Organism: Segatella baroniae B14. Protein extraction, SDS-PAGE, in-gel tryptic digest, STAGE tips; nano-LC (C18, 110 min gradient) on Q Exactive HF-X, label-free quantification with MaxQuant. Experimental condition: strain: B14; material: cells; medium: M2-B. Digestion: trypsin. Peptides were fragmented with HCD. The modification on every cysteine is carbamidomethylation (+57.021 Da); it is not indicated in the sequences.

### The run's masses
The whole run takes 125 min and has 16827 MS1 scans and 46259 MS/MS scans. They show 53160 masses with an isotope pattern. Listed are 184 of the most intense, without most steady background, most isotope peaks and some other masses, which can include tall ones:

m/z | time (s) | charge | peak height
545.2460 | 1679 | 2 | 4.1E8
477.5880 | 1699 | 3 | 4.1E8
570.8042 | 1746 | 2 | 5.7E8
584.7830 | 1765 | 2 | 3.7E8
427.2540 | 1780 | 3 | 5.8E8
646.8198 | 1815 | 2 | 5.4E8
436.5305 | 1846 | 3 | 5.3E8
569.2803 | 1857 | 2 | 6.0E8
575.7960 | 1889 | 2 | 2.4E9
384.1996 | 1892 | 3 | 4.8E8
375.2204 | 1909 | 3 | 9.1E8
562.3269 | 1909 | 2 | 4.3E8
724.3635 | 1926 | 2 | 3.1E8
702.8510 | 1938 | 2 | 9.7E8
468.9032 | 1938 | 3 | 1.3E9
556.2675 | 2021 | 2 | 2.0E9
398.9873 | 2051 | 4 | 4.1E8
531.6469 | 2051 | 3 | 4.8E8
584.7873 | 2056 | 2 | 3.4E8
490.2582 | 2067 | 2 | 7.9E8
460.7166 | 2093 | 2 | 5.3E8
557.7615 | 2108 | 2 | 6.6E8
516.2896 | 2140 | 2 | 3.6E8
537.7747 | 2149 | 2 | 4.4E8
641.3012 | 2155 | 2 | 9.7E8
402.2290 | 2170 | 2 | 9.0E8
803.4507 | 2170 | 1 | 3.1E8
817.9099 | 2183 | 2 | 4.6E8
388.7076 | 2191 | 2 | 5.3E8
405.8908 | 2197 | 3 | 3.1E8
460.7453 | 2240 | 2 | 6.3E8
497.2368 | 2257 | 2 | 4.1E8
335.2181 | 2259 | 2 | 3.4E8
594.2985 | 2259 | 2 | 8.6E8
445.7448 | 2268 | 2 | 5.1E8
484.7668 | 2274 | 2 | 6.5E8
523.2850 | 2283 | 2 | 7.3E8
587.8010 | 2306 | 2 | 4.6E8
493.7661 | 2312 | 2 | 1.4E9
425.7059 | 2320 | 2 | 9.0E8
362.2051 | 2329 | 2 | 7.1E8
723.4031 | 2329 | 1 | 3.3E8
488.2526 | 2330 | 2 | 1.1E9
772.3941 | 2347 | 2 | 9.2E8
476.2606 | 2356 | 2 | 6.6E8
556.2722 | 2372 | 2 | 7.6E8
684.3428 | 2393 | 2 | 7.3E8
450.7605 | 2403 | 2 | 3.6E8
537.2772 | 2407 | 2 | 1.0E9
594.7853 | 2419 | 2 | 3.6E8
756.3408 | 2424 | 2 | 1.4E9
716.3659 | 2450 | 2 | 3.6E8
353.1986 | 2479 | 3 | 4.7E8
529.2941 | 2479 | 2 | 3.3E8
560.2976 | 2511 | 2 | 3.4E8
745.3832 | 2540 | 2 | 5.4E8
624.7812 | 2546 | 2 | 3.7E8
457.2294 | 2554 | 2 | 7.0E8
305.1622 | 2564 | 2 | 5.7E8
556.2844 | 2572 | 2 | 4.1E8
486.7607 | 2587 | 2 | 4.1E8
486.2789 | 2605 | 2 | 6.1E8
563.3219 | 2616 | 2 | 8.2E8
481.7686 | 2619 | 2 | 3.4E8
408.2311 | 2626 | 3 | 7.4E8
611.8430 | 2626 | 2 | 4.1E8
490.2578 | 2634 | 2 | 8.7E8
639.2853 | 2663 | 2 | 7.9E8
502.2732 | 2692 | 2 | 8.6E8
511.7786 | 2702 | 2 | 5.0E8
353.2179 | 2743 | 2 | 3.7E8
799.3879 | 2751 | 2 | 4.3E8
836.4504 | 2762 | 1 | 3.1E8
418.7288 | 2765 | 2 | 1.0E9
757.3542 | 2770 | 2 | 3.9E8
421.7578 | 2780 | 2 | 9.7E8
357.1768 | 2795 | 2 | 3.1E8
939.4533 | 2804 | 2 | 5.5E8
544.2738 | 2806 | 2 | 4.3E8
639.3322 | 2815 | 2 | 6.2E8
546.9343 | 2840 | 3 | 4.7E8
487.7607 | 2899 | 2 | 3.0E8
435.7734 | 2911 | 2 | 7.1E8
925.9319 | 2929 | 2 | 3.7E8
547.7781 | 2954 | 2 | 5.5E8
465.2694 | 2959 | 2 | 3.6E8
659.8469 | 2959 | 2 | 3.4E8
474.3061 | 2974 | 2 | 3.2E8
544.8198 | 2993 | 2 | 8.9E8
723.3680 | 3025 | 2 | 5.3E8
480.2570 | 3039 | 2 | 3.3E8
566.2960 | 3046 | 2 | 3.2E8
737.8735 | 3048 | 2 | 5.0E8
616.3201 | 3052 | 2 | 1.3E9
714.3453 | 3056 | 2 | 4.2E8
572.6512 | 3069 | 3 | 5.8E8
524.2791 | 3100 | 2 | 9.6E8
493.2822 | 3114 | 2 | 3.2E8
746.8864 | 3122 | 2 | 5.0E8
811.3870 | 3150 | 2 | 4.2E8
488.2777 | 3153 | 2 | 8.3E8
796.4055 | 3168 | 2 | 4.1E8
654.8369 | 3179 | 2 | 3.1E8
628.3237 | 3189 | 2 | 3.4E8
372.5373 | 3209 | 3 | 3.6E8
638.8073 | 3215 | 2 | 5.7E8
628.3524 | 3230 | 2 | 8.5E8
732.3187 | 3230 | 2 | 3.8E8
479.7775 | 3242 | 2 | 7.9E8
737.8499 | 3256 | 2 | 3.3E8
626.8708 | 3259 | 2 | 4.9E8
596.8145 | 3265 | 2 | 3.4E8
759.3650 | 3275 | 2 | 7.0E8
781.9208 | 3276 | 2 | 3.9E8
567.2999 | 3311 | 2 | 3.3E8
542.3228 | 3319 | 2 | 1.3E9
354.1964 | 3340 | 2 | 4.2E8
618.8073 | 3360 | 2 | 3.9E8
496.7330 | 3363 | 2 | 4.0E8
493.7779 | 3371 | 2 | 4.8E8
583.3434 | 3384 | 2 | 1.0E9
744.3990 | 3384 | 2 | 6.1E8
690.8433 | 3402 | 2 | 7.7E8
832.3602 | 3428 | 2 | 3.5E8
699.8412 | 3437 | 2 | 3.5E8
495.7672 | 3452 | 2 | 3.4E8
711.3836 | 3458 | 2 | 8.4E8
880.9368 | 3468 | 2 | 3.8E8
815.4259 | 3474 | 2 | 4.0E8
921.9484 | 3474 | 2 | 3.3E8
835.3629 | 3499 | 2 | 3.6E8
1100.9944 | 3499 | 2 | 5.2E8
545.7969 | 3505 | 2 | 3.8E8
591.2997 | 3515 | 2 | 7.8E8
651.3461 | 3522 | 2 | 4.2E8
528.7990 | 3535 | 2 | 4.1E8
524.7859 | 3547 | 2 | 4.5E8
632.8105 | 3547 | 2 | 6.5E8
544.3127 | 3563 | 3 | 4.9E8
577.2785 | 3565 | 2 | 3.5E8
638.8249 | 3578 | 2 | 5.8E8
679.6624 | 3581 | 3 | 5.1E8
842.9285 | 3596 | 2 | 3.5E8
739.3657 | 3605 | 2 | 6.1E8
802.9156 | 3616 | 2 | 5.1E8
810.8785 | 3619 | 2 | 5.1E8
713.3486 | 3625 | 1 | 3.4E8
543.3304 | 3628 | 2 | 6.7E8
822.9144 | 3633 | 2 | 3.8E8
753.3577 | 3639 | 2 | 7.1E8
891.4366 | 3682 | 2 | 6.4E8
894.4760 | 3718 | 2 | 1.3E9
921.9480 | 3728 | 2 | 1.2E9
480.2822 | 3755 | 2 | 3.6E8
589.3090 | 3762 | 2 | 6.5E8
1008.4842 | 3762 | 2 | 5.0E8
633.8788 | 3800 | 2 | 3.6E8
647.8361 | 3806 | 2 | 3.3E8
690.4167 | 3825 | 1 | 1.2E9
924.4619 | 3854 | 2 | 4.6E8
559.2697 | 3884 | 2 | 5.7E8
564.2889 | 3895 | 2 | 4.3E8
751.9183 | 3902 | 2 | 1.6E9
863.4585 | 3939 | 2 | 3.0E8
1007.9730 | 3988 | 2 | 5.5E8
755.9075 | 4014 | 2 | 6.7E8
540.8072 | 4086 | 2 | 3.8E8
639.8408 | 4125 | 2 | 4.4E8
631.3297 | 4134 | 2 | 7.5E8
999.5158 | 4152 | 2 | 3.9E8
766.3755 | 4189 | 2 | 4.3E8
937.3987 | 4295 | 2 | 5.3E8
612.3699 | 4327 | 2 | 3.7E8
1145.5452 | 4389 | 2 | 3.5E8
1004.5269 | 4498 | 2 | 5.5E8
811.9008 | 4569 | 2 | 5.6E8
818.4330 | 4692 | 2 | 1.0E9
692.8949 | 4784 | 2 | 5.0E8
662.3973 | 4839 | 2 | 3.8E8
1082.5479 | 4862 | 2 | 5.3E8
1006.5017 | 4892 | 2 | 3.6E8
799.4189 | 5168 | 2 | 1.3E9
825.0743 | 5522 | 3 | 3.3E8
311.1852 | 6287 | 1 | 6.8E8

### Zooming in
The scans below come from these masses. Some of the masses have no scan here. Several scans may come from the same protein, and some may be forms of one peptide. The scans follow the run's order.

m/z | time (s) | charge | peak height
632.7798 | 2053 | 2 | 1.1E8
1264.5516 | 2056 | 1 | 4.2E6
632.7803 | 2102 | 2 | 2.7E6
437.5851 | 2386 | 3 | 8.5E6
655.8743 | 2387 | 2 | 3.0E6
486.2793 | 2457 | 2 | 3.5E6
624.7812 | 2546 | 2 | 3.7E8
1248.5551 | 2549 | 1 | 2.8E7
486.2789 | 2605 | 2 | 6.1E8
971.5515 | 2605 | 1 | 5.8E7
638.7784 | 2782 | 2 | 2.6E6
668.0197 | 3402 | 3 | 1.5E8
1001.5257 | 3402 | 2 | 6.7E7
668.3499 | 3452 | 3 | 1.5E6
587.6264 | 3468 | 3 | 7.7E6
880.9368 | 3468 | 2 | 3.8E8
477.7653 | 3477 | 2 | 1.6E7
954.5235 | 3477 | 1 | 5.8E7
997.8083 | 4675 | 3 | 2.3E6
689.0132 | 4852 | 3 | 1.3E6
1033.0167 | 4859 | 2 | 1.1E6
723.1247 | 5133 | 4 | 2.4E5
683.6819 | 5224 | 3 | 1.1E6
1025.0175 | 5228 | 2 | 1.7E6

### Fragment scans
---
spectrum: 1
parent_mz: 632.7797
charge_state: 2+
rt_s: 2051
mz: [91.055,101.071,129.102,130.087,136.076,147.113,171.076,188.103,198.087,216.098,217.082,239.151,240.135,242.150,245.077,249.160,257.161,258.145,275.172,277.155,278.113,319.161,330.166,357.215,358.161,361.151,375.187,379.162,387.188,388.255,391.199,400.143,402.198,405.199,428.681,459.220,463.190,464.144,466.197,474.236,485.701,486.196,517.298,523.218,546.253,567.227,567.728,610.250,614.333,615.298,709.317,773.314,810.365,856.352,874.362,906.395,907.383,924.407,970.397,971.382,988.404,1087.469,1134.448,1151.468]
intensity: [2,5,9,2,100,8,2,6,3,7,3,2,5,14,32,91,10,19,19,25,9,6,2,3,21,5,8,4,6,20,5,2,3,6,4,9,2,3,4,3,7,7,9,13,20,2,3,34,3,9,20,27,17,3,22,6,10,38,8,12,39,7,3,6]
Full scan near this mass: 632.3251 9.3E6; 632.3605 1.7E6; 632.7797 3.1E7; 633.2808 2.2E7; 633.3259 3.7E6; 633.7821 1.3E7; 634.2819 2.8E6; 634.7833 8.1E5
Proposed sequence: LYNTYSGM(ox)GDK
Probability correct: 99%
Next best: none close
Source protein: Putative tetratricopeptide repeat domain protein (PBR_1916, D8DZ11, Segatella baroniae)
Peaks accounted for:
y1-H2O 129.10
y1-NH3 130.09
imm(Y) 136.08
y1 147.11
internal NT-CO 188.10
internal NT-H2O 198.09
internal NT 216.10
a2 249.16
b2 277.16
internal YN 278.11
y3 319.16
internal YNT-H2O 361.15
internal YNT 379.16
b3 391.20
y4-CH4SO 402.20
y8-H2O^2 428.68
y5-CH4SO 459.22
y4 466.20
b4-H2O 474.24
y9-H2O^2 485.70
y9-NH3^2 486.20
y5 523.22
y6-CH4SO 546.25
y10-H2O^2 567.23
y10-NH3^2 567.73
y6 610.25
y7-CH4SO 709.32
y7 773.31
y8-CH4SO 810.37
y8-H2O 856.35
y8 874.36
y9-CH4SO 924.41
y9-H2O 970.40
y9-NH3 971.38
y9 988.40
y10-CH4SO 1087.47
y10-NH3 1134.45
y10 1151.47

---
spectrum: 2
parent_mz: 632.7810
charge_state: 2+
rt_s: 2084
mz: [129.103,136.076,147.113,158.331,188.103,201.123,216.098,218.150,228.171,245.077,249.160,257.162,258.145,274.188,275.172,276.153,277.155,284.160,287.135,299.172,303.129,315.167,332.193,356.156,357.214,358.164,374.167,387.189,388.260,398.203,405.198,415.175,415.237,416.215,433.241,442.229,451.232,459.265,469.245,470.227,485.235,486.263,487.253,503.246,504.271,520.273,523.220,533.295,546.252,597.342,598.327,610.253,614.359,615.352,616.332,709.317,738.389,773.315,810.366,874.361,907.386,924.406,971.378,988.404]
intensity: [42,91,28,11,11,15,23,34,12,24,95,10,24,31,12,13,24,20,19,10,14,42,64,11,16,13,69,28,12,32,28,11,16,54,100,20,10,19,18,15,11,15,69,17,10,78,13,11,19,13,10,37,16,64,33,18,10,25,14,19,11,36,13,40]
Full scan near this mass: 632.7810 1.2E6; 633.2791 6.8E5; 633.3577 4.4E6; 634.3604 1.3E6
The same precursor as scan 1. Recurring here: that scan's b2, y1, y5, y6, y7, y8 and y9.
Proposed sequence: LYNTYSGM(ox)GDK
Probability correct: 99%
Next best: none close
Source protein: Putative tetratricopeptide repeat domain protein (PBR_1916, D8DZ11, Segatella baroniae)
Peaks accounted for:
y1-H2O 129.10
imm(Y) 136.08
y1 147.11
a2 249.16
b2 277.16
b3-NH3 374.17
y5 523.22
y6-CH4SO 546.25
y6 610.25
y7-CH4SO 709.32
y7 773.32
y8-CH4SO 810.37
y8 874.36
y9-CH4SO 924.41
y9-NH3 971.38
y9 988.40

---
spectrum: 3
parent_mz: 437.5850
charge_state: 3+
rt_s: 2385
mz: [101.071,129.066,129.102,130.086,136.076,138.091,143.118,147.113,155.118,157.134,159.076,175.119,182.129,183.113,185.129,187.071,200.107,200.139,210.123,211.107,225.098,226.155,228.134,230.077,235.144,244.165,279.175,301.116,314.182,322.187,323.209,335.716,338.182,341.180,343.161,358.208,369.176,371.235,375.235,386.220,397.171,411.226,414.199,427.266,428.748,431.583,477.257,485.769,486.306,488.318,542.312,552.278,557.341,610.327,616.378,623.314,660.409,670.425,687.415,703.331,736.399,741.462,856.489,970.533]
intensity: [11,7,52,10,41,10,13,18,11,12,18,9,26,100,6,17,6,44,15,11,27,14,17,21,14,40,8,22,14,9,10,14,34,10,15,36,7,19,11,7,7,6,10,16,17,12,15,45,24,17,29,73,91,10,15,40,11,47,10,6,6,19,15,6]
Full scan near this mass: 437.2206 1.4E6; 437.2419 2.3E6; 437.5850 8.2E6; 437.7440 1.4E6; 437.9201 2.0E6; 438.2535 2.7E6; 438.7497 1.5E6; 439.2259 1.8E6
Proposed sequence: QVLNDALAKNPK
Probability correct: 99%
Next best: none close
Source protein: Putative tetratricopeptide repeat domain protein (PBR_1916, D8DZ11, Segatella baroniae)
Peaks accounted for:
a1 101.07
y1-H2O 129.10
y1-NH3 130.09
y1 147.11
internal AL-CO 157.13
internal AL 185.13
a2 200.14
b2-H2O 210.12
b2-NH3 211.11
y2-H2O 226.16
b2 228.13
internal ND 230.08
y4-NH3^2 235.14
y2 244.17
y5^2 279.18
internal NDA 301.12
internal AKN 314.18
b3-H2O 323.21
y6^2 335.72
y3-NH3 341.18
internal LND 343.16
y3 358.21
y7^2 371.24
internal LNDA 414.20
internal LAKN 427.27
y8^2 428.75
p-H2O^3 431.58
y9-NH3^2 477.26
y9^2 485.77
y4 486.31
y10^2 542.31
b5-H2O 552.28
y5 557.34
b6-H2O 623.31
y6 670.43
b7-H2O 736.40
y7 741.46
y8 856.49
y9 970.53
Likely interfering peptide: DAAQIISR (2+, m/z 437.24): y1 175.12, b2 187.07, y3 375.24, y4 488.32, y5 616.38, y6 687.42

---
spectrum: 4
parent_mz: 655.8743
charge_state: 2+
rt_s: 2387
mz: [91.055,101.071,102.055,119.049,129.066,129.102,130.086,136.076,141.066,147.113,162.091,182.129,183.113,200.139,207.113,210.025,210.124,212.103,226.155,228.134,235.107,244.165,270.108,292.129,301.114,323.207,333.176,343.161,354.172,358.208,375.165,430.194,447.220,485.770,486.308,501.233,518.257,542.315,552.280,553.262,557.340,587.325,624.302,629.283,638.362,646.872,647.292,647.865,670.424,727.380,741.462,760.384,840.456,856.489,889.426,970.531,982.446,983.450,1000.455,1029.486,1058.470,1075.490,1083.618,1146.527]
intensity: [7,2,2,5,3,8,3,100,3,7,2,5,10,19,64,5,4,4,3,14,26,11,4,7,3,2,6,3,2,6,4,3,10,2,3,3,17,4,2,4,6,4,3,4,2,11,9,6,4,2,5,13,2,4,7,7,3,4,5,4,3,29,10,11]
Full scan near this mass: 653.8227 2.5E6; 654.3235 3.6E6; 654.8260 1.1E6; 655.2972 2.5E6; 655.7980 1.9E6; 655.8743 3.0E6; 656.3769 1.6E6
The same neutral mass as scan 3, in a different charge state and at about the same time. Recurring here: scan 3's y4, y5, y6, y7, y8, y9, y9^2 and y10^2.
Proposed sequence: QVLNDALAKNPK
Probability correct: 99%
Next best: none close
Source protein: Putative tetratricopeptide repeat domain protein (PBR_1916, D8DZ11, Segatella baroniae)
Peaks accounted for:
a1 101.07
y1-H2O 129.10
y1-NH3 130.09
y1 147.11
a2 200.14
b2-H2O 210.12
y2-H2O 226.16
b2 228.13
y2 244.17
internal NDA 301.11
b3-H2O 323.21
internal LND 343.16
y3 358.21
y9^2 485.77
y4 486.31
y10^2 542.32
b5-H2O 552.28
b5-NH3 553.26
y5 557.34
b6-NH3 624.30
p-H2O^2 646.87
y6 670.42
y7 741.46
y8 856.49
y9 970.53
y10 1083.62

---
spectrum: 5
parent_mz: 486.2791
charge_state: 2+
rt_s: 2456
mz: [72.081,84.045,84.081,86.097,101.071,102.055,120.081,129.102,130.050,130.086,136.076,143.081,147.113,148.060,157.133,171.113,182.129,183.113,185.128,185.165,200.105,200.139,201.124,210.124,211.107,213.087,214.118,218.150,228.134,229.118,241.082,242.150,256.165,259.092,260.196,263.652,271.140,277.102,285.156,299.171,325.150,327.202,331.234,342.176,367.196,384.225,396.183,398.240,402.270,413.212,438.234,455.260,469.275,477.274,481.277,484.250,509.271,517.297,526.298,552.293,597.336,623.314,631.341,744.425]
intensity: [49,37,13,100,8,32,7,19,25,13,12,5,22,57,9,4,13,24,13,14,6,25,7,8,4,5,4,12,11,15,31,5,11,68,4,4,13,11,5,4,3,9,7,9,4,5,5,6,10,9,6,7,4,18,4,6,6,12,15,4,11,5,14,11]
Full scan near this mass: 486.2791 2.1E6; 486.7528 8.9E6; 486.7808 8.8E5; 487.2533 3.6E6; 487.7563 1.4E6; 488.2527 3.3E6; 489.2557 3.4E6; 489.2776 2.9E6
Relative to scan 3, the neutral mass is about 339.19 Da lighter. The peaks in common include that scan's b2 and y1. Moved by the same mass: scan 3's y5 to 218.15 (y2 here), y6 to 331.23 (y3 here), y7 to 402.27 (y4 here), y8 to 517.30 (y5 here), y9 to 631.34 (y6 here).
Proposed sequence: QVLNDALAK
Probability correct: 99%
Next best: none close
Source protein: Putative tetratricopeptide repeat domain protein (PBR_1916, D8DZ11, Segatella baroniae)
Peaks accounted for:
imm(V) 72.08
imm(Q-NH3) 84.05
imm(K-NH3) 84.08
imm(L/I) 86.10
a1 101.07
y1-H2O 129.10
y1-NH3 130.09
y1 147.11
a2 200.14
y2-NH3 201.12
b2-H2O 210.12
b2-NH3 211.11
y2 218.15
b2 228.13
y3 331.23
y4 402.27
b4-NH3 438.23
b4 455.26
p-H2O^2 477.27
y5 517.30
b6-H2O 623.31
y6 631.34
y7 744.43
Likely interfering peptide: LAAAQAAVEE (2+, m/z 486.75): y1 148.06, b2 185.13, b3 256.17, y2 277.10, b4 327.20, b6 526.30, b7 597.34

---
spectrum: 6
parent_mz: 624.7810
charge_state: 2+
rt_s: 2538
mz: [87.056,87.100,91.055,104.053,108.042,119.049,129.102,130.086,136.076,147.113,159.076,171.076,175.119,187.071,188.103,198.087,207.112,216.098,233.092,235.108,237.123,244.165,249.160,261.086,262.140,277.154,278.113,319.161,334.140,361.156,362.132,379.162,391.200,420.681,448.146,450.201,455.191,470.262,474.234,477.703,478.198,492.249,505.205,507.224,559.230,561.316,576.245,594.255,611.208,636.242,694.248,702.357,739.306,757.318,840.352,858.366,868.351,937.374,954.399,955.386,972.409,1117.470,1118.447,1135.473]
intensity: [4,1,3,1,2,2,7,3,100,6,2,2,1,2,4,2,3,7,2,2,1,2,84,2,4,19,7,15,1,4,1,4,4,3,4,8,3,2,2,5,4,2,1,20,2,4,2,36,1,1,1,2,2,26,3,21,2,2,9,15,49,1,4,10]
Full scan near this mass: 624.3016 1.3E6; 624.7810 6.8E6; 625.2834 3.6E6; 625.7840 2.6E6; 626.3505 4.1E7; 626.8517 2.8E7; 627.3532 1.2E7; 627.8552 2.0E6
Compared with scan 1, the neutral mass is about 16.00 Da lighter. The peaks in common include that scan's b2, b3, y1 and y3. Shifted by that mass: scan 1's y4 to 450.20, y5 to 507.22, y6 to 594.26, y7 to 757.32, y8 to 858.37.
Proposed sequence: LYNTYSGMGDK
Probability correct: 99%
Next best: none close
Source protein: Putative tetratricopeptide repeat domain protein (PBR_1916, D8DZ11, Segatella baroniae)
Peaks accounted for:
imm(N) 87.06
imm(M) 104.05
y1-H2O 129.10
y1-NH3 130.09
imm(Y) 136.08
y1 147.11
internal NT-CO 188.10
internal NT-H2O 198.09
internal NT 216.10
a2 249.16
y2 262.14
b2 277.15
internal YN 278.11
y3 319.16
y7^2 379.16
b3 391.20
y8-H2O^2 420.68
y4 450.20
b4-H2O 474.23
y9-H2O^2 477.70
y9-NH3^2 478.20
b4 492.25
y5 507.22
y10-H2O^2 559.23
y6-H2O 576.25
y6 594.26
y7-H2O 739.31
y7 757.32
y8-H2O 840.35
y8 858.37
y9-H2O 954.40
y9-NH3 955.39
y9 972.41
y10-H2O 1117.47
y10-NH3 1118.45
y10 1135.47

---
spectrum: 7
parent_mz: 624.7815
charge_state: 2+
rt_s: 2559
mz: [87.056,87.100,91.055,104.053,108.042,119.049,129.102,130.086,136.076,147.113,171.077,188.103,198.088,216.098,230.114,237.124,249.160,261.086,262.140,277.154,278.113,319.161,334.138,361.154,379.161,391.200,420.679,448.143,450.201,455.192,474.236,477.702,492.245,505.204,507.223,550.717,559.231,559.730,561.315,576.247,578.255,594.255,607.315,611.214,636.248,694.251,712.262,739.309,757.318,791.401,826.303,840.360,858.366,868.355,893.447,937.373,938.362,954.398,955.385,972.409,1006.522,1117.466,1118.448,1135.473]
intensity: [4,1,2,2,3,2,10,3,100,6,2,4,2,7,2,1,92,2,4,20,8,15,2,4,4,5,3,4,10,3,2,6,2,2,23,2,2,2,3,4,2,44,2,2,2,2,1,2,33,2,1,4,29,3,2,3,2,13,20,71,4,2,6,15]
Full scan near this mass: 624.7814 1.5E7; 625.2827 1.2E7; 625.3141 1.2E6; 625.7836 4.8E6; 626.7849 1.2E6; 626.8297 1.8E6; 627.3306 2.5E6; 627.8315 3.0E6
Same precursor as scan 6 and at about the same time. Shared peaks include that scan's y4, y5, y6, y7, y7^2, y8, y9 and y10.
Proposed sequence: LYNTYSGMGDK
Probability correct: 99%
Next best: none close
Source protein: Putative tetratricopeptide repeat domain protein (PBR_1916, D8DZ11, Segatella baroniae)
Peaks accounted for:
imm(N) 87.06
imm(M) 104.05
y1-H2O 129.10
y1-NH3 130.09
imm(Y) 136.08
y1 147.11
internal NT-CO 188.10
internal NT-H2O 198.09
internal NT 216.10
a2 249.16
y2 262.14
b2 277.15
internal YN 278.11
y3 319.16
y7^2 379.16
b3 391.20
y8-H2O^2 420.68
y4 450.20
b4-H2O 474.24
y9-H2O^2 477.70
b4 492.25
y5 507.22
y10-H2O^2 559.23
y10-NH3^2 559.73
y6-H2O 576.25
y6 594.26
y7-H2O 739.31
y7 757.32
y8-H2O 840.36
y8 858.37
y9-H2O 954.40
y9-NH3 955.39
y9 972.41
y10-H2O 1117.47
y10-NH3 1118.45
y10 1135.47

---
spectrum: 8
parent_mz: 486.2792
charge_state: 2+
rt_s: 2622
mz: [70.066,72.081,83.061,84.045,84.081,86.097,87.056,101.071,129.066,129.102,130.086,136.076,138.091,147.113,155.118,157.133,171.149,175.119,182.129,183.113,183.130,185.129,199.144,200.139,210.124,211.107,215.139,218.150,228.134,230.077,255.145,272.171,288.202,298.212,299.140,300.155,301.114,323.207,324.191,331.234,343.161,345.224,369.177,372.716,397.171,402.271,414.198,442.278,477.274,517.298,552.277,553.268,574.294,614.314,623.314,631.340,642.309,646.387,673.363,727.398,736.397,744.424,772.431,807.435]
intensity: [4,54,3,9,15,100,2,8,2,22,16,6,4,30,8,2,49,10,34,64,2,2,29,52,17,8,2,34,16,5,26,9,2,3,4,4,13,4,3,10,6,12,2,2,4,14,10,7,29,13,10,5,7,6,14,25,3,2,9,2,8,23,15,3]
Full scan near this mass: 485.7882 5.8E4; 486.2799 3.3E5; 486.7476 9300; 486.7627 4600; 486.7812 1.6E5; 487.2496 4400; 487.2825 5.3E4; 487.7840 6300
The same precursor as scan 5, but 3 min later. Recurring here: that scan's b2, y1, y2, y3, y4, y5, y6 and y7.
Proposed sequence: QVLNDALAK
Probability correct: 99%
Next best: none close
Source protein: Putative tetratricopeptide repeat domain protein (PBR_1916, D8DZ11, Segatella baroniae)
Peaks accounted for:
imm(V) 72.08
imm(Q-NH3) 84.05
imm(K-NH3) 84.08
imm(L/I) 86.10
imm(N) 87.06
a1 101.07
y1-H2O 129.10
y1-NH3 130.09
y1 147.11
internal AL-CO 157.13
internal AL 185.13
a2 200.14
b2-H2O 210.12
b2-NH3 211.11
y2 218.15
b2 228.13
internal ND 230.08
internal DAL 300.16
internal NDA 301.11
b3-H2O 323.21
b3-NH3 324.19
y3 331.23
internal LND 343.16
y7^2 372.72
y4 402.27
internal LNDA 414.20
p-H2O^2 477.27
y5 517.30
b5-H2O 552.28
y6-NH3 614.31
b6-H2O 623.31
y6 631.34
y7-NH3 727.40
b7-H2O 736.40
y7 744.42
b8-H2O 807.44
Likely interfering peptide: VVVVNDGIR (2+, m/z 485.79): y1 175.12, b2 199.14, y2 288.20, b3 298.21, y3 345.22, y5 574.29, y6 673.36, y7 772.43

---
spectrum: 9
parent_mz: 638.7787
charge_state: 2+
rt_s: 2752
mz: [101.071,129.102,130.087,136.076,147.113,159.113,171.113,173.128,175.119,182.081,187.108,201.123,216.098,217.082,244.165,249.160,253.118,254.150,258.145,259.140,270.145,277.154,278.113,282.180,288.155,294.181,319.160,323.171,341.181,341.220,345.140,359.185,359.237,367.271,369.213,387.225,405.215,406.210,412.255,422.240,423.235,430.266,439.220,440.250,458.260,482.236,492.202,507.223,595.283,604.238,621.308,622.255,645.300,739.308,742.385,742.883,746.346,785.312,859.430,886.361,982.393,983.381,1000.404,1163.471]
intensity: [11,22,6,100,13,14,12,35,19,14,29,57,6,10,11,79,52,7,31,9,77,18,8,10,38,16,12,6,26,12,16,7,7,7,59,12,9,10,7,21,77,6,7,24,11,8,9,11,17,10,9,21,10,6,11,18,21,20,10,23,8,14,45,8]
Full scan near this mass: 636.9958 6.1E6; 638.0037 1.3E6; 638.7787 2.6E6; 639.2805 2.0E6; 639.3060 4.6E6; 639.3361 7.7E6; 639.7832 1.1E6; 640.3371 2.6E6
Compared with scan 7, this peptide measures about 27.99 Da heavier. The peaks in common include that scan's b2, y1, y3 and y5. Shifted by that mass: that scan's y6 to 622.26, y7 to 785.31, y8 to 886.36, y9 to 1000.40, y10 to 1163.47.
Proposed sequence: LYNTYS(fo)GMGDK
Probability correct: 90%
Next best: none close
Source protein: Putative tetratricopeptide repeat domain protein (PBR_1916, D8DZ11, Segatella baroniae)
Peaks accounted for:
y1-H2O 129.10
y1-NH3 130.09
imm(Y) 136.08
y1 147.11
a2 249.16
b2 277.15
y3 319.16
y5 507.22
y6-H2O 604.24
y6 622.26
y7 785.31
y8 886.36
y9-H2O 982.39
y9-NH3 983.38
y9 1000.40
y10 1163.47

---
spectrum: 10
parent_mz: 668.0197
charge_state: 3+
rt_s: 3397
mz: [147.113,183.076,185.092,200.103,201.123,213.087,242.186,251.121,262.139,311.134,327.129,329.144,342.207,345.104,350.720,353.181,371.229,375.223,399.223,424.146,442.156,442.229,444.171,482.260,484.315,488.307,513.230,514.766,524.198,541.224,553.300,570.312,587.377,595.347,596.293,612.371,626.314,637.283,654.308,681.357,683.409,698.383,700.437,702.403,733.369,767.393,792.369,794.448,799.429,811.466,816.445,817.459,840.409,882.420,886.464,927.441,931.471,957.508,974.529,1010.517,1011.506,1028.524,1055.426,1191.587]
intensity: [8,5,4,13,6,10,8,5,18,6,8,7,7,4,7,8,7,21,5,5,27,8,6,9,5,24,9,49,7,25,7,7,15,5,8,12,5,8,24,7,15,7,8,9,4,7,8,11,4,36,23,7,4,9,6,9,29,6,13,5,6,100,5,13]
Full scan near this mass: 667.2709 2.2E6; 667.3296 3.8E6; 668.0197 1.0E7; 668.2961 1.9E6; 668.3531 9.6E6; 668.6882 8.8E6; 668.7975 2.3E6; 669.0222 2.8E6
Proposed sequence: LKELQAQYPDNDVILDK
Probability correct: 99%
Next best: none close
Source protein: Putative tetratricopeptide repeat domain protein (PBR_1916, D8DZ11, Segatella baroniae)
Peaks accounted for:
y1 147.11
internal PD-CO 185.09
internal QA 200.10
internal PD 213.09
b2 242.19
y2 262.14
internal PDN 327.13
internal NDV 329.14
b6^2 342.21
internal DND 345.10
b3 371.23
y3 375.22
internal PDND 442.16
internal ELQA 442.23
internal DNDV 444.17
b4 484.32
y4 488.31
y9^2 514.77
internal PDNDV 541.22
y5 587.38
b5-NH3 595.35
y10^2 596.29
b5 612.37
internal PDNDVI 654.31
b6 683.41
y6 702.40
b7 811.47
y7 816.45
y8 931.47
b8-NH3 957.51
b8 974.53
y9-H2O 1010.52
y9-NH3 1011.51
y9 1028.52
y10 1191.59

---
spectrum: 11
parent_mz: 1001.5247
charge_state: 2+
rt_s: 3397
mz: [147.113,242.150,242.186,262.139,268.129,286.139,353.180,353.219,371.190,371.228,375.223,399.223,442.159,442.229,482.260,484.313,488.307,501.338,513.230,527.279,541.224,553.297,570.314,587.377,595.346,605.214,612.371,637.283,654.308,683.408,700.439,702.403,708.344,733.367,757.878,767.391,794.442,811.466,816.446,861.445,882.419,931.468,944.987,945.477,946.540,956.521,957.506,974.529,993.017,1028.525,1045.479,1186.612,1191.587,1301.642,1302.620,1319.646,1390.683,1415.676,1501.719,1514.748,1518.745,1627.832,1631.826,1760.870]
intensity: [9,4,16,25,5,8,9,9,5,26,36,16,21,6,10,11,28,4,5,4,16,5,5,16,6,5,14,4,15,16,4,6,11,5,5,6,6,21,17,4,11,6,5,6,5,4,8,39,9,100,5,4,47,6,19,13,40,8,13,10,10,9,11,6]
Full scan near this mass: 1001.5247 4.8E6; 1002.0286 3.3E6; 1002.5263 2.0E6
The same neutral mass as scan 10, at another charge and at about the same time. Shared peaks include that scan's y3, y4, y5, y6, y7, y8, y9 and y10.
Proposed sequence: LKELQAQYPDNDVILDK
Probability correct: 99%
Next best: none close
Source protein: Putative tetratricopeptide repeat domain protein (PBR_1916, D8DZ11, Segatella baroniae)
Peaks accounted for:
y1 147.11
internal LQ 242.15
b2 242.19
y2 262.14
internal ELQ-H2O 353.18
b3-H2O 353.22
internal ELQ 371.19
b3 371.23
y3 375.22
internal PDND 442.16
internal ELQA 442.23
b4 484.31
y4 488.31
internal PDNDV 541.22
y5 587.38
b5-NH3 595.35
b5 612.37
internal PDNDVI 654.31
b6 683.41
y6 702.40
b12^2 708.34
b13^2 757.88
b7-NH3 794.44
b7 811.47
y7 816.45
y8 931.47
y16^2 944.99
a8 946.54
b8-H2O 956.52
b8-NH3 957.51
b8 974.53
p-NH3^2 993.02
y9 1028.53
b10 1186.61
y10 1191.59
y11-H2O 1301.64
y11-NH3 1302.62
y11 1319.65
y12 1390.68
b12 1415.68
y13-NH3 1501.72
b13 1514.75
y13 1518.75
b14 1627.83
y14 1631.83
y15 1760.87

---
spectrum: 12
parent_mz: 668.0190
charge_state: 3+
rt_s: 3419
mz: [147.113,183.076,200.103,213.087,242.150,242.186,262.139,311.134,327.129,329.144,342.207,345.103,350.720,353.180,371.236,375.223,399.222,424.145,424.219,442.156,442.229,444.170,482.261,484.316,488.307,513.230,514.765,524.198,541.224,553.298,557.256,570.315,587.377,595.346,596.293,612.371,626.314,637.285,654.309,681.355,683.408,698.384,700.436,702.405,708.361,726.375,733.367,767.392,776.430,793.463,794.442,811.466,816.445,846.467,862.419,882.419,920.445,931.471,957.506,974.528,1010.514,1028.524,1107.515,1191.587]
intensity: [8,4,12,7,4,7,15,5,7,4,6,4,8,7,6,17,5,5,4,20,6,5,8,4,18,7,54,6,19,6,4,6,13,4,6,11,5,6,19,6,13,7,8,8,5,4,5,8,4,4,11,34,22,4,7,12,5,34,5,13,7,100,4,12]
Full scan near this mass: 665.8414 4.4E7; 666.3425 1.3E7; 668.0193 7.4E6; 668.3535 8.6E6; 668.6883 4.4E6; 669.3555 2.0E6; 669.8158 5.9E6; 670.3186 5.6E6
Same neutral mass as scan 11, at another charge and at about the same time. Recurring here: that scan's y3, y4, y5, y6, y7, y8, y9 and y10.
Proposed sequence: LKELQAQYPDNDVILDK
Probability correct: 99%
Next best: none close
Source protein: Putative tetratricopeptide repeat domain protein (PBR_1916, D8DZ11, Segatella baroniae)
Peaks accounted for:
y1 147.11
internal QA 200.10
internal PD 213.09
internal LQ 242.15
b2 242.19
y2 262.14
internal PDN 327.13
internal NDV 329.14
b6^2 342.21
internal DND 345.10
y3 375.22
internal PDND 442.16
internal ELQA 442.23
internal DNDV 444.17
b4 484.32
y4 488.31
y9^2 514.77
internal PDNDV 541.22
y5 587.38
b5-NH3 595.35
y10^2 596.29
b5 612.37
internal PDNDVI 654.31
b6 683.41
y6 702.41
b7-H2O 793.46
b7-NH3 794.44
b7 811.47
y7 816.45
y8 931.47
b8-NH3 957.51
b8 974.53
y9-H2O 1010.51
y9 1028.52
y10 1191.59

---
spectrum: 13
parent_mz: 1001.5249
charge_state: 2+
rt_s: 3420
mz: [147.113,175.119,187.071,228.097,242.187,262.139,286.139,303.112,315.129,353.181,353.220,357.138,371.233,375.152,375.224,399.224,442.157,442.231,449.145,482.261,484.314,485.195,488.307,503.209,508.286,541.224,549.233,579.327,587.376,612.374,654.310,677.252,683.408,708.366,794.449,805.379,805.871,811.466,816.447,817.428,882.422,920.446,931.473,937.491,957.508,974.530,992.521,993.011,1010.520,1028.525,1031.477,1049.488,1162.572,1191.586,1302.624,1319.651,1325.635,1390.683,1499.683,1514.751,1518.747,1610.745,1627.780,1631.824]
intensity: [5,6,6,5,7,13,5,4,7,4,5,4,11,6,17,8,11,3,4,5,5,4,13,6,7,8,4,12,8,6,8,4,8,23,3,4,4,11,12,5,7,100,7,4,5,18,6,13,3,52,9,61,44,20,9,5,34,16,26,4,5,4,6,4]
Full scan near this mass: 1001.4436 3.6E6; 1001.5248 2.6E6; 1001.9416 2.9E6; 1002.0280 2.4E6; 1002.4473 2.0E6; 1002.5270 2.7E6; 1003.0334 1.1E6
The same neutral mass as scan 12, at another charge and at about the same time. Shared peaks include that scan's y2, y3, y4, y5, y7, y8, y9 and y10.
Proposed sequence: LKELQAQYPDNDVILDK
Probability correct: 99%
Next best: none close
Source protein: Putative tetratricopeptide repeat domain protein (PBR_1916, D8DZ11, Segatella baroniae)
Peaks accounted for:
y1 147.11
b2 242.19
y2 262.14
b3-H2O 353.22
b3 371.23
y3 375.22
internal PDND 442.16
internal ELQA 442.23
b4 484.31
y4 488.31
internal PDNDV 541.22
y5 587.38
b5 612.37
internal PDNDVI 654.31
b6 683.41
b7-NH3 794.45
b7 811.47
y7 816.45
y8 931.47
b8-NH3 957.51
b8 974.53
p-H2O^2 992.52
p-NH3^2 993.01
y9-H2O 1010.52
y9 1028.53
y10 1191.59
y11-NH3 1302.62
y11 1319.65
y12 1390.68
b13 1514.75
y13 1518.75
y14 1631.82

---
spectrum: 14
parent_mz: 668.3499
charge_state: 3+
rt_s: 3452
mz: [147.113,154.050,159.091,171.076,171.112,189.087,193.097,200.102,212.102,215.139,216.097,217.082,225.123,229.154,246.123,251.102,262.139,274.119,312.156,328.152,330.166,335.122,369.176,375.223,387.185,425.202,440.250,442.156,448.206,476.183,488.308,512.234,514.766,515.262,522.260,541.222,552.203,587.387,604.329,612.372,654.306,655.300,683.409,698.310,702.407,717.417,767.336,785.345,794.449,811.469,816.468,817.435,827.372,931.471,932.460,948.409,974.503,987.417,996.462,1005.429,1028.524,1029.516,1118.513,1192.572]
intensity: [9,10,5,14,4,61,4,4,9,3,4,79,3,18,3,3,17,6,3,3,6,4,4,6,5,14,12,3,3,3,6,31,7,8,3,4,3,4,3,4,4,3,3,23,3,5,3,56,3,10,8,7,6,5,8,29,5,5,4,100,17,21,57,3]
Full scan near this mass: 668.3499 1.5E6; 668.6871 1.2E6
Compared with scan 10, the neutral mass is about 0.99 Da heavier. The peaks in common include scan 10's b6, b7, y1, y2, y3, y4, y5 and y6. Moved by the same mass, divided by the ion's charge: that scan's y7 to 817.44, y8 to 932.46, y9 to 1029.52, y9^2 to 515.26, y10 to 1192.57.
Proposed sequence: LKELQAQYPDN(deam)DVILDK
Probability correct: 90%
Next best: none close
Source protein: Putative tetratricopeptide repeat domain protein (PBR_1916, D8DZ11, Segatella baroniae)
Peaks accounted for:
y1 147.11
y2 262.14
y3 375.22
y4 488.31
y9^2 515.26
y5 587.39
b5 612.37
b6 683.41
y6 702.41
b7-NH3 794.45
b7 811.47
y7 817.44
y8 932.46
y9 1029.52
y10 1192.57

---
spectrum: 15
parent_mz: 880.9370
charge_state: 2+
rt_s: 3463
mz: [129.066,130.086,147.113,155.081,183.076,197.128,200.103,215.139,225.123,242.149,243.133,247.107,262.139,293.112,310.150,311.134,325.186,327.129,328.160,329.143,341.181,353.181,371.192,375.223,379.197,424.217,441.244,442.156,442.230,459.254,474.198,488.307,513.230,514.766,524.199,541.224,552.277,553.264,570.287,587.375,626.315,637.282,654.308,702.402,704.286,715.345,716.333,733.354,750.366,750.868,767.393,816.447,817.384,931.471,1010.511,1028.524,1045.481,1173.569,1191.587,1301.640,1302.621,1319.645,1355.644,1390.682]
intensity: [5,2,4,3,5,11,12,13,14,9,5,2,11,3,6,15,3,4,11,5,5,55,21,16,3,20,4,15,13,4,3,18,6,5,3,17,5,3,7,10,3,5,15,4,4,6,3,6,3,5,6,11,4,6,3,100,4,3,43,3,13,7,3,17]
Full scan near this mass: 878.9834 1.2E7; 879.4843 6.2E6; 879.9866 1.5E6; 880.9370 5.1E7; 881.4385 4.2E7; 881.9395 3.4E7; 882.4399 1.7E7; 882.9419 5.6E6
Compared with scan 11, the neutral mass is about 241.18 Da lighter. Recurring here: scan 11's y5, y6, y7, y8, y9, y10, y11 and y12. Shifted by that mass: that scan's b4 to 243.13 (b2 here), b5 to 371.19 (b3 here), b6 to 442.23 (b4 here), b7 to 570.29 (b5 here), b8 to 733.35 (b6 here).
Proposed sequence: ELQAQYPDNDVILDK
Probability correct: 99%
Next best: none close
Source protein: Putative tetratricopeptide repeat domain protein (PBR_1916, D8DZ11, Segatella baroniae)
Peaks accounted for:
y1-NH3 130.09
y1 147.11
internal QA 200.10
a2 215.14
b2-H2O 225.12
internal LQ 242.15
b2 243.13
y2 262.14
internal PDN 327.13
internal QAQ 328.16
internal NDV 329.14
b3-H2O 353.18
b3 371.19
y3 375.22
b4-H2O 424.22
internal LQAQ 441.24
internal PDND 442.16
b4 442.23
y4 488.31
y9^2 514.77
internal PDNDV 541.22
b5-H2O 552.28
b5-NH3 553.26
b5 570.29
y5 587.38
internal PDNDVI 654.31
y6 702.40
b6-H2O 715.35
b6 733.35
y13-H2O^2 750.87
y7 816.45
y8 931.47
y9-H2O 1010.51
y9 1028.52
y10-H2O 1173.57
y10 1191.59
y11-H2O 1301.64
y11-NH3 1302.62
y11 1319.65
y12 1390.68

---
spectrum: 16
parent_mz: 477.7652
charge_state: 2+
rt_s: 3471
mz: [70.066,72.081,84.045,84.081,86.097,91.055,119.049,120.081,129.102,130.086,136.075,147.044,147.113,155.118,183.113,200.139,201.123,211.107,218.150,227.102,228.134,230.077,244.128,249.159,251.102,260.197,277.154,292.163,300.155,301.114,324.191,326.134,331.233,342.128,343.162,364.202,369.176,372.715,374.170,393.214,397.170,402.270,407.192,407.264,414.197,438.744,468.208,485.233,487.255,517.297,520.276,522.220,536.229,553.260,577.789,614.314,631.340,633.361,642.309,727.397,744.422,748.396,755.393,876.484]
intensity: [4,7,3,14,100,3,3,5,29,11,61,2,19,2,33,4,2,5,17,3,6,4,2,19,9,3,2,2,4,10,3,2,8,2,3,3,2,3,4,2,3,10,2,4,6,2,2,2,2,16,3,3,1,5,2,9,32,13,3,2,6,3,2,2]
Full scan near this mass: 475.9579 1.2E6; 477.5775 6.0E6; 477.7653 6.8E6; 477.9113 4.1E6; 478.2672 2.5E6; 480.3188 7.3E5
Relative to scan 5, the neutral mass is about 17.03 Da lighter. The peaks in common include scan 5's y1, y2, y3, y4, y5, y6 and y7. Shifted by that mass: that scan's b2 to 211.11.
Proposed sequence: (pyro)-QVLNDALAK
Probability correct: 99%
Next best: none close
Source protein: Putative tetratricopeptide repeat domain protein (PBR_1916, D8DZ11, Segatella baroniae)
Peaks accounted for:
imm(V) 72.08
a1 84.05
imm(K-NH3) 84.08
imm(L/I) 86.10
y1-H2O 129.10
y1-NH3 130.09
y1 147.11
a2 183.11
y2-H2O 200.14
y2-NH3 201.12
b2 211.11
y2 218.15
internal LN 228.13
internal ND 230.08
internal DAL 300.16
internal NDA 301.11
b3 324.19
y3 331.23
internal LND 343.16
y7-NH3^2 364.20
y7^2 372.72
y4 402.27
internal LNDA 414.20
y5 517.30
b5-NH3 536.23
b5 553.26
y6-NH3 614.31
y6 631.34
y7-NH3 727.40
y7 744.42

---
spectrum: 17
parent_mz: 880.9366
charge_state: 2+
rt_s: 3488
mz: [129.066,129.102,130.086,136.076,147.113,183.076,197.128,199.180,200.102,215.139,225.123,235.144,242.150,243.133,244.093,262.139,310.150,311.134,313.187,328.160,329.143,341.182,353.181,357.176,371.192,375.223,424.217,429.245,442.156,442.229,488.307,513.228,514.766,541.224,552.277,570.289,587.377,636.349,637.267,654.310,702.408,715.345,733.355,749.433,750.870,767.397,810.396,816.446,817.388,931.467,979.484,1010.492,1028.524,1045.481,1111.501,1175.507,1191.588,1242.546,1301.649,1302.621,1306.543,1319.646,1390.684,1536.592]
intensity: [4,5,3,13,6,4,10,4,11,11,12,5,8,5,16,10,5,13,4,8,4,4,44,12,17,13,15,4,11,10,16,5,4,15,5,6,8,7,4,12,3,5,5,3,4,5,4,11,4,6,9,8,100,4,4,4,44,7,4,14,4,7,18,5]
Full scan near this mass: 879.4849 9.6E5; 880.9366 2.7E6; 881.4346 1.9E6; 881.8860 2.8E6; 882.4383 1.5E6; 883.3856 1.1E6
Same precursor as scan 15 and at about the same time. Recurring here: scan 15's y6, y7, y8, y9, y9^2, y10, y11 and y12.
Proposed sequence: ELQAQYPDNDVILDK
Probability correct: 99%
Next best: none close
Source protein: Putative tetratricopeptide repeat domain protein (PBR_1916, D8DZ11, Segatella baroniae)
Peaks accounted for:
y1-H2O 129.10
y1-NH3 130.09
imm(Y) 136.08
y1 147.11
internal QA 200.10
a2 215.14
b2-H2O 225.12
internal LQ 242.15
b2 243.13
y2 262.14
internal LQA 313.19
internal QAQ 328.16
internal NDV 329.14
b3-H2O 353.18
b3 371.19
y3 375.22
b4-H2O 424.22
internal PDND 442.16
b4 442.23
y4 488.31
y9^2 514.77
internal PDNDV 541.22
b5-H2O 552.28
b5 570.29
y5 587.38
internal PDNDVI 654.31
y6 702.41
b6-H2O 715.35
b6 733.36
y13-H2O^2 750.87
y7 816.45
y8 931.47
y9 1028.52
y10 1191.59
y11-NH3 1302.62
y11 1319.65
y12 1390.68

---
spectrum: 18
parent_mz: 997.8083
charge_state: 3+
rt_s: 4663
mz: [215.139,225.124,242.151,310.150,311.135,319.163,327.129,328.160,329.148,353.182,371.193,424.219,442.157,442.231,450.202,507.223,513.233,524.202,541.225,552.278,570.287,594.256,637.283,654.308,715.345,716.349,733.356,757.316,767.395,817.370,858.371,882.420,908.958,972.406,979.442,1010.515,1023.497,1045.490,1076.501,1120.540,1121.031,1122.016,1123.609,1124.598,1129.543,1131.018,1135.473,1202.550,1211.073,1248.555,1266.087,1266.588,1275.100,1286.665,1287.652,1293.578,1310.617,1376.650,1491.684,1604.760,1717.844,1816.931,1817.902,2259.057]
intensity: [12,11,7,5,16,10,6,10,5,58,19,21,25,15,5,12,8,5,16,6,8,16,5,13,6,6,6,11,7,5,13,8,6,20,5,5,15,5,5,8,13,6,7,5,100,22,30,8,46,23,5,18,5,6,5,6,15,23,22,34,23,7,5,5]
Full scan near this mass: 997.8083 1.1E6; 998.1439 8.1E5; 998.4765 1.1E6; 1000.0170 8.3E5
Proposed sequence: ELQAQYPDNDVILDKLYNTYSGMGDK isolated at M+1
Probability correct: 99%
Next best: none close
Source protein: Putative tetratricopeptide repeat domain protein (PBR_1916, D8DZ11, Segatella baroniae)
Peaks accounted for:
a2 215.14
b2-H2O 225.12
internal LQ 242.15
y3 319.16
internal PDN 327.13
internal QAQ 328.16
internal NDV 329.15
b3-H2O 353.18
b3 371.19
b4-H2O 424.22
internal PDND 442.16
b4 442.23
y4 450.20
y5 507.22
internal PDNDV 541.23
b5-H2O 552.28
b5 570.29
y6 594.26
internal PDNDVI 654.31
b6-H2O 715.35
b6-H2O 13C 716.35
b6 733.36
y7 757.32
y8 858.37
y16^2 908.96
y9 972.41
y18^2 1023.50
y20-H2O^2 1120.54
y20-NH3^2 1121.03
y20^2 1129.54
y10 1135.47
y21-NH3^2 1202.55
y21^2 1211.07
y11 1248.56
y22-H2O^2 1266.09
y22-NH3^2 1266.59
y22^2 1275.10
y23^2 1310.62
y12 1376.65
y13 1491.68
y14 1604.76
y15 1717.84
y16 1816.93

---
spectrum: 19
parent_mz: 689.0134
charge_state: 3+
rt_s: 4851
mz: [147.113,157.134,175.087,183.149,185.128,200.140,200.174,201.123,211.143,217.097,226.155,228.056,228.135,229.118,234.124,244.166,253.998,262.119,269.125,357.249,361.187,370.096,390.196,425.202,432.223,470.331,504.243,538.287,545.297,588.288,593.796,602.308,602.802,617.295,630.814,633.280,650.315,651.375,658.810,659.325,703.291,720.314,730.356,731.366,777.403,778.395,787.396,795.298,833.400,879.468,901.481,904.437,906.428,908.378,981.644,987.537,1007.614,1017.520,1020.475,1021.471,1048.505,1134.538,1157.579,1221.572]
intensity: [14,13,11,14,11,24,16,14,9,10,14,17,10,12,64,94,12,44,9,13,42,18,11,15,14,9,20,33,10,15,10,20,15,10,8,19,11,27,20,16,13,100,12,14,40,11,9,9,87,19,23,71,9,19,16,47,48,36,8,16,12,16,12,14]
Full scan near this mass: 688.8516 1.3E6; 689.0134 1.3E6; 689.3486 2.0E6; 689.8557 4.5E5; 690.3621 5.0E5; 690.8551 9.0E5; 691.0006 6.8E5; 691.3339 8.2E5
Proposed sequence: NFVALADLGM(ox)LAISENNEK
Probability correct: 99%
Next best: none close
Source protein: Putative tetratricopeptide repeat domain protein (PBR_1916, D8DZ11, Segatella baroniae)
Peaks accounted for:
y1 147.11
internal AL-CO 157.13
internal AL 185.13
internal IS 201.12
internal DL 229.12
a2 234.12
b2 262.12
b3 361.19
y3 390.20
b4 432.22
y4 504.24
y5 633.28
y12-NH3^2 659.33
y6-NH3 703.29
y6 720.31
b7 731.37
y7 833.40
b9 901.48
y8 904.44
y9 1017.52
b10 1048.51
y11-CH4SO 1157.58
y11 1221.57

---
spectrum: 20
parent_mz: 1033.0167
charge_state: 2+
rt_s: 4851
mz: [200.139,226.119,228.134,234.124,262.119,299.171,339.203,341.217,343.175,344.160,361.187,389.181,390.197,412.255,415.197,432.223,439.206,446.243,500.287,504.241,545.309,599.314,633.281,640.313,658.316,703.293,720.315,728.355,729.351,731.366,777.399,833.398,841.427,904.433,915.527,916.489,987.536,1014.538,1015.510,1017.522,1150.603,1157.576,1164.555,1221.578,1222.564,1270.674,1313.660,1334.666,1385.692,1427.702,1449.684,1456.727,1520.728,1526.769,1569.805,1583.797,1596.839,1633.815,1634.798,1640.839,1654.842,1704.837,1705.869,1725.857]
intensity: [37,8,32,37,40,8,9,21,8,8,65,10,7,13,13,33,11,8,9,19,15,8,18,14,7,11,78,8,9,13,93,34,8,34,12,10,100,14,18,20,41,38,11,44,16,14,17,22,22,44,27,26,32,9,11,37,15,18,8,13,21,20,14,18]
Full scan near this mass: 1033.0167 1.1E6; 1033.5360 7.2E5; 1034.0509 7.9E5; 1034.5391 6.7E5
The same neutral mass as scan 19, in a different charge state and at about the same time. Shared peaks include that scan's y3, y4, y5, y6, y7, y8, y9 and y11.
Proposed sequence: NFVALADLGM(ox)LAISENNEK
Probability correct: 99%
Next best: none close
Source protein: Putative tetratricopeptide repeat domain protein (PBR_1916, D8DZ11, Segatella baroniae)
Peaks accounted for:
a2 234.12
b2 262.12
b3-H2O 343.18
b3-NH3 344.16
b3 361.19
y3 390.20
b4-NH3 415.20
b4 432.22
y4 504.24
b5 545.31
b6-NH3 599.31
y5 633.28
y6-NH3 703.29
y6 720.32
b7 731.37
y7 833.40
y8 904.43
y9 1017.52
y11-CH4SO 1157.58
y10 1164.56
y11 1221.58
y12 1334.67
y13-CH4SO 1385.69
y13 1449.68
y14-CH4SO 1456.73
y14 1520.73
y15-CH4SO 1569.81
y15 1633.82
y16-CH4SO 1640.84
y16 1704.84

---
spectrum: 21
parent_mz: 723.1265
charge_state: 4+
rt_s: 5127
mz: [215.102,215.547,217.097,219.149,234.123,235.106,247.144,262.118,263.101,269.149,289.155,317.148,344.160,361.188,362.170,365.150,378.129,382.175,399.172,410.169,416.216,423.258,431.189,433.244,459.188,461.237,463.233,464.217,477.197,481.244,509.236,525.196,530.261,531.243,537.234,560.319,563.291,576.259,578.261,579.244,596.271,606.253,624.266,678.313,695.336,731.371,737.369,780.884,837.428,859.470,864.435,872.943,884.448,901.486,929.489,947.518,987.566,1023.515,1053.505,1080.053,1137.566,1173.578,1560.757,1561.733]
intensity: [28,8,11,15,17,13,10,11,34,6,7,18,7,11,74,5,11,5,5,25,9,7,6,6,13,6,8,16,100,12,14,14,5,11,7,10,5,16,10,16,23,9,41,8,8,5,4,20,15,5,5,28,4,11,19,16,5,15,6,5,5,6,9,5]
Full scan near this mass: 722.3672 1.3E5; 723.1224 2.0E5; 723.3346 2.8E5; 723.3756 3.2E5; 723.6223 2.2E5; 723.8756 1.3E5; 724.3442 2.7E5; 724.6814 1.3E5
Against scan 20, the neutral mass is about 824.46 Da heavier. Shared peaks include scan 20's b2, b3 and b7.
Proposed sequence: NFVALADLGMLAISENNEKDAIHYLK
Probability correct: 99%
Next best: none close
Source protein: Putative tetratricopeptide repeat domain protein (PBR_1916, D8DZ11, Segatella baroniae)
Peaks accounted for:
a2 234.12
b2 262.12
b3-NH3 344.16
b3 361.19
y3 423.26
y4 560.32
b7 731.37
y12^2 737.37
y13^2 780.88
y14^2 837.43
y7 859.47
y15-NH3^2 864.44
y15^2 872.94
b9-NH3 884.45
b9 901.49
y16^2 929.49
y8 987.57
y18^2 1023.52
y19^2 1080.05
y20^2 1137.57
y13 1560.76

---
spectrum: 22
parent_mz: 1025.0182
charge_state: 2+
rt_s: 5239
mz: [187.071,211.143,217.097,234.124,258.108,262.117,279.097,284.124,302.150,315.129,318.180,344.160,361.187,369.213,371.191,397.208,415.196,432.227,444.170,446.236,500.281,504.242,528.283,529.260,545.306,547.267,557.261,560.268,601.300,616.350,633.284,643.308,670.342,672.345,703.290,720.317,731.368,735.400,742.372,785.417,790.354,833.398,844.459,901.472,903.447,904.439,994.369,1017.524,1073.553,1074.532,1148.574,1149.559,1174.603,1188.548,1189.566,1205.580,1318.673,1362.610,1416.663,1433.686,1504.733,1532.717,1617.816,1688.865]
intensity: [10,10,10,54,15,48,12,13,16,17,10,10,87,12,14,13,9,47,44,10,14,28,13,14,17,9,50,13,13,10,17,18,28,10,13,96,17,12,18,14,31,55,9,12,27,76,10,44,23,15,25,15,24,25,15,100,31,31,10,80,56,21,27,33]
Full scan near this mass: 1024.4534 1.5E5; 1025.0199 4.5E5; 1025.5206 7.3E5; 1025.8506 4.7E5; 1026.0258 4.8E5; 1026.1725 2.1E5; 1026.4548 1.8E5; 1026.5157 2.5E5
Relative to scan 19, the neutral mass is about 16.00 Da lighter. Shared peaks include scan 19's b7, b9, y4, y5, y6, y7, y8 and y9. Moved by the same mass: scan 19's y11 to 1205.58.
Proposed sequence: NFVALADLGMLAISENNEK
Probability correct: 99%
Next best: none close
Source protein: Putative tetratricopeptide repeat domain protein (PBR_1916, D8DZ11, Segatella baroniae)
Peaks accounted for:
internal AD 187.07
a2 234.12
b2 262.12
internal FVA 318.18
b3-NH3 344.16
b3 361.19
internal ALAD 371.19
b4-NH3 415.20
b4 432.23
y4 504.24
b5-NH3 528.28
b5 545.31
b6 616.35
y5 633.28
y6-NH3 703.29
y6 720.32
b7 731.37
y7 833.40
b8 844.46
b9 901.47
y8 904.44
y9 1017.52
y10 1148.57
y11-NH3 1188.55
y11 1205.58
y12 1318.67
y13-NH3 1416.66
y13 1433.69
y14 1504.73
y15 1617.82
y16 1688.87

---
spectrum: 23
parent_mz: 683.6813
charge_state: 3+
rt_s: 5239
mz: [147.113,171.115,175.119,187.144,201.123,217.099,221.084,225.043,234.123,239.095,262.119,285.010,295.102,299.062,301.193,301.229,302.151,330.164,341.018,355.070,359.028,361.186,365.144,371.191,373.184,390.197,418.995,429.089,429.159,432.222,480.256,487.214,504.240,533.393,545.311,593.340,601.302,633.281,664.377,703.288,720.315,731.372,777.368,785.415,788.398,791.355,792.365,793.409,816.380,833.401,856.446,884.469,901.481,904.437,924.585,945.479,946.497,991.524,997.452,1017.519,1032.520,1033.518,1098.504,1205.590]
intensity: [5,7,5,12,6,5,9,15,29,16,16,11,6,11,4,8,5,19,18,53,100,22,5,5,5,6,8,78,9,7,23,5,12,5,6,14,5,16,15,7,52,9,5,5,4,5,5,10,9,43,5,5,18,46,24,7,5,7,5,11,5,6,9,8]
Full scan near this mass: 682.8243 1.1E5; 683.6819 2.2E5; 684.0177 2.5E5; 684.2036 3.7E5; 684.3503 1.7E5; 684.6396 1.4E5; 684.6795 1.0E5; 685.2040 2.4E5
The same neutral mass as scan 22, in a different charge state and at about the same time. Recurring here: that scan's b9, y4, y5, y6, y7, y8, y9 and y11.
Proposed sequence: NFVALADLGMLAISENNEK
Probability correct: 99%
Next best: none close
Source protein: Putative tetratricopeptide repeat domain protein (PBR_1916, D8DZ11, Segatella baroniae)
Peaks accounted for:
y1 147.11
a2 234.12
b2 262.12
internal LGM 302.15
internal ISE 330.16
b3 361.19
internal ALAD 371.19
y3 390.20
b4 432.22
y4-NH3 487.21
y4 504.24
b5 545.31
y5 633.28
y6-NH3 703.29
y6 720.32
b7 731.37
y7-NH3 816.38
y7 833.40
b9 901.48
y8 904.44
y9 1017.52
b10 1032.52
b10 13C 1033.52
y11 1205.59

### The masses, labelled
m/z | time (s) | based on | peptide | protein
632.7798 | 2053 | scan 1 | LYNTYSGM(ox)GDK | Putative tetratricopeptide repeat domain protein (D8DZ11)
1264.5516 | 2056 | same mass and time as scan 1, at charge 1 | LYNTYSGM(ox)GDK | Putative tetratricopeptide repeat domain protein (D8DZ11)
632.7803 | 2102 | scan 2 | LYNTYSGM(ox)GDK | Putative tetratricopeptide repeat domain protein (D8DZ11)
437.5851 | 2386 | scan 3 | QVLNDALAKNPK | Putative tetratricopeptide repeat domain protein (D8DZ11)
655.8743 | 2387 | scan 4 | QVLNDALAKNPK | Putative tetratricopeptide repeat domain protein (D8DZ11)
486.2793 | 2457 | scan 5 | QVLNDALAK | Putative tetratricopeptide repeat domain protein (D8DZ11)
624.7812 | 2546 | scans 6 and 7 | LYNTYSGMGDK | Putative tetratricopeptide repeat domain protein (D8DZ11)
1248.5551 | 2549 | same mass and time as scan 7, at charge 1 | LYNTYSGMGDK | Putative tetratricopeptide repeat domain protein (D8DZ11)
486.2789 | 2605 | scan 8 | QVLNDALAK | Putative tetratricopeptide repeat domain protein (D8DZ11)
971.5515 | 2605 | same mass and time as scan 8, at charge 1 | QVLNDALAK | Putative tetratricopeptide repeat domain protein (D8DZ11)
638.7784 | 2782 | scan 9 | LYNTYS(fo)GMGDK | Putative tetratricopeptide repeat domain protein (D8DZ11)
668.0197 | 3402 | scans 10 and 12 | LKELQAQYPDNDVILDK | Putative tetratricopeptide repeat domain protein (D8DZ11)
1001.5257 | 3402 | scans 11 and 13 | LKELQAQYPDNDVILDK | Putative tetratricopeptide repeat domain protein (D8DZ11)
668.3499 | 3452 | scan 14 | LKELQAQYPDN(deam)DVILDK | Putative tetratricopeptide repeat domain protein (D8DZ11)
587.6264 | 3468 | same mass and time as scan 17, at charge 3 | ELQAQYPDNDVILDK | Putative tetratricopeptide repeat domain protein (D8DZ11)
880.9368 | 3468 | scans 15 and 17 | ELQAQYPDNDVILDK | Putative tetratricopeptide repeat domain protein (D8DZ11)
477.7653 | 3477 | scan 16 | (pyro)-QVLNDALAK | Putative tetratricopeptide repeat domain protein (D8DZ11)
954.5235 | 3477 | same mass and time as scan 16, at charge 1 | (pyro)-QVLNDALAK | Putative tetratricopeptide repeat domain protein (D8DZ11)
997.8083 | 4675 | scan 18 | ELQAQYPDNDVILDKLYNTYSGMGDK isolated at M+1 | Putative tetratricopeptide repeat domain protein (D8DZ11)
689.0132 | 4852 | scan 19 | NFVALADLGM(ox)LAISENNEK | Putative tetratricopeptide repeat domain protein (D8DZ11)
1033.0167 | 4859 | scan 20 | NFVALADLGM(ox)LAISENNEK | Putative tetratricopeptide repeat domain protein (D8DZ11)
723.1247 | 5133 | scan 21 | NFVALADLGMLAISENNEKDAIHYLK | Putative tetratricopeptide repeat domain protein (D8DZ11)
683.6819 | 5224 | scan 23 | NFVALADLGMLAISENNEK | Putative tetratricopeptide repeat domain protein (D8DZ11)
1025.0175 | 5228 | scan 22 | NFVALADLGMLAISENNEK | Putative tetratricopeptide repeat domain protein (D8DZ11)

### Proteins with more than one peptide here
- Scans 1, 2, 3, 4, 5, 6, 7, 8, 9, 10, 11, 12, 13, 14, 15, 16, 17, 18, 19, 20, 21, 22 and 23: 8 peptides of Putative tetratricopeptide repeat domain protein (PBR_1916, D8DZ11, Segatella baroniae). These scans cover residues 249-276 and 281-318 of its 403 residues.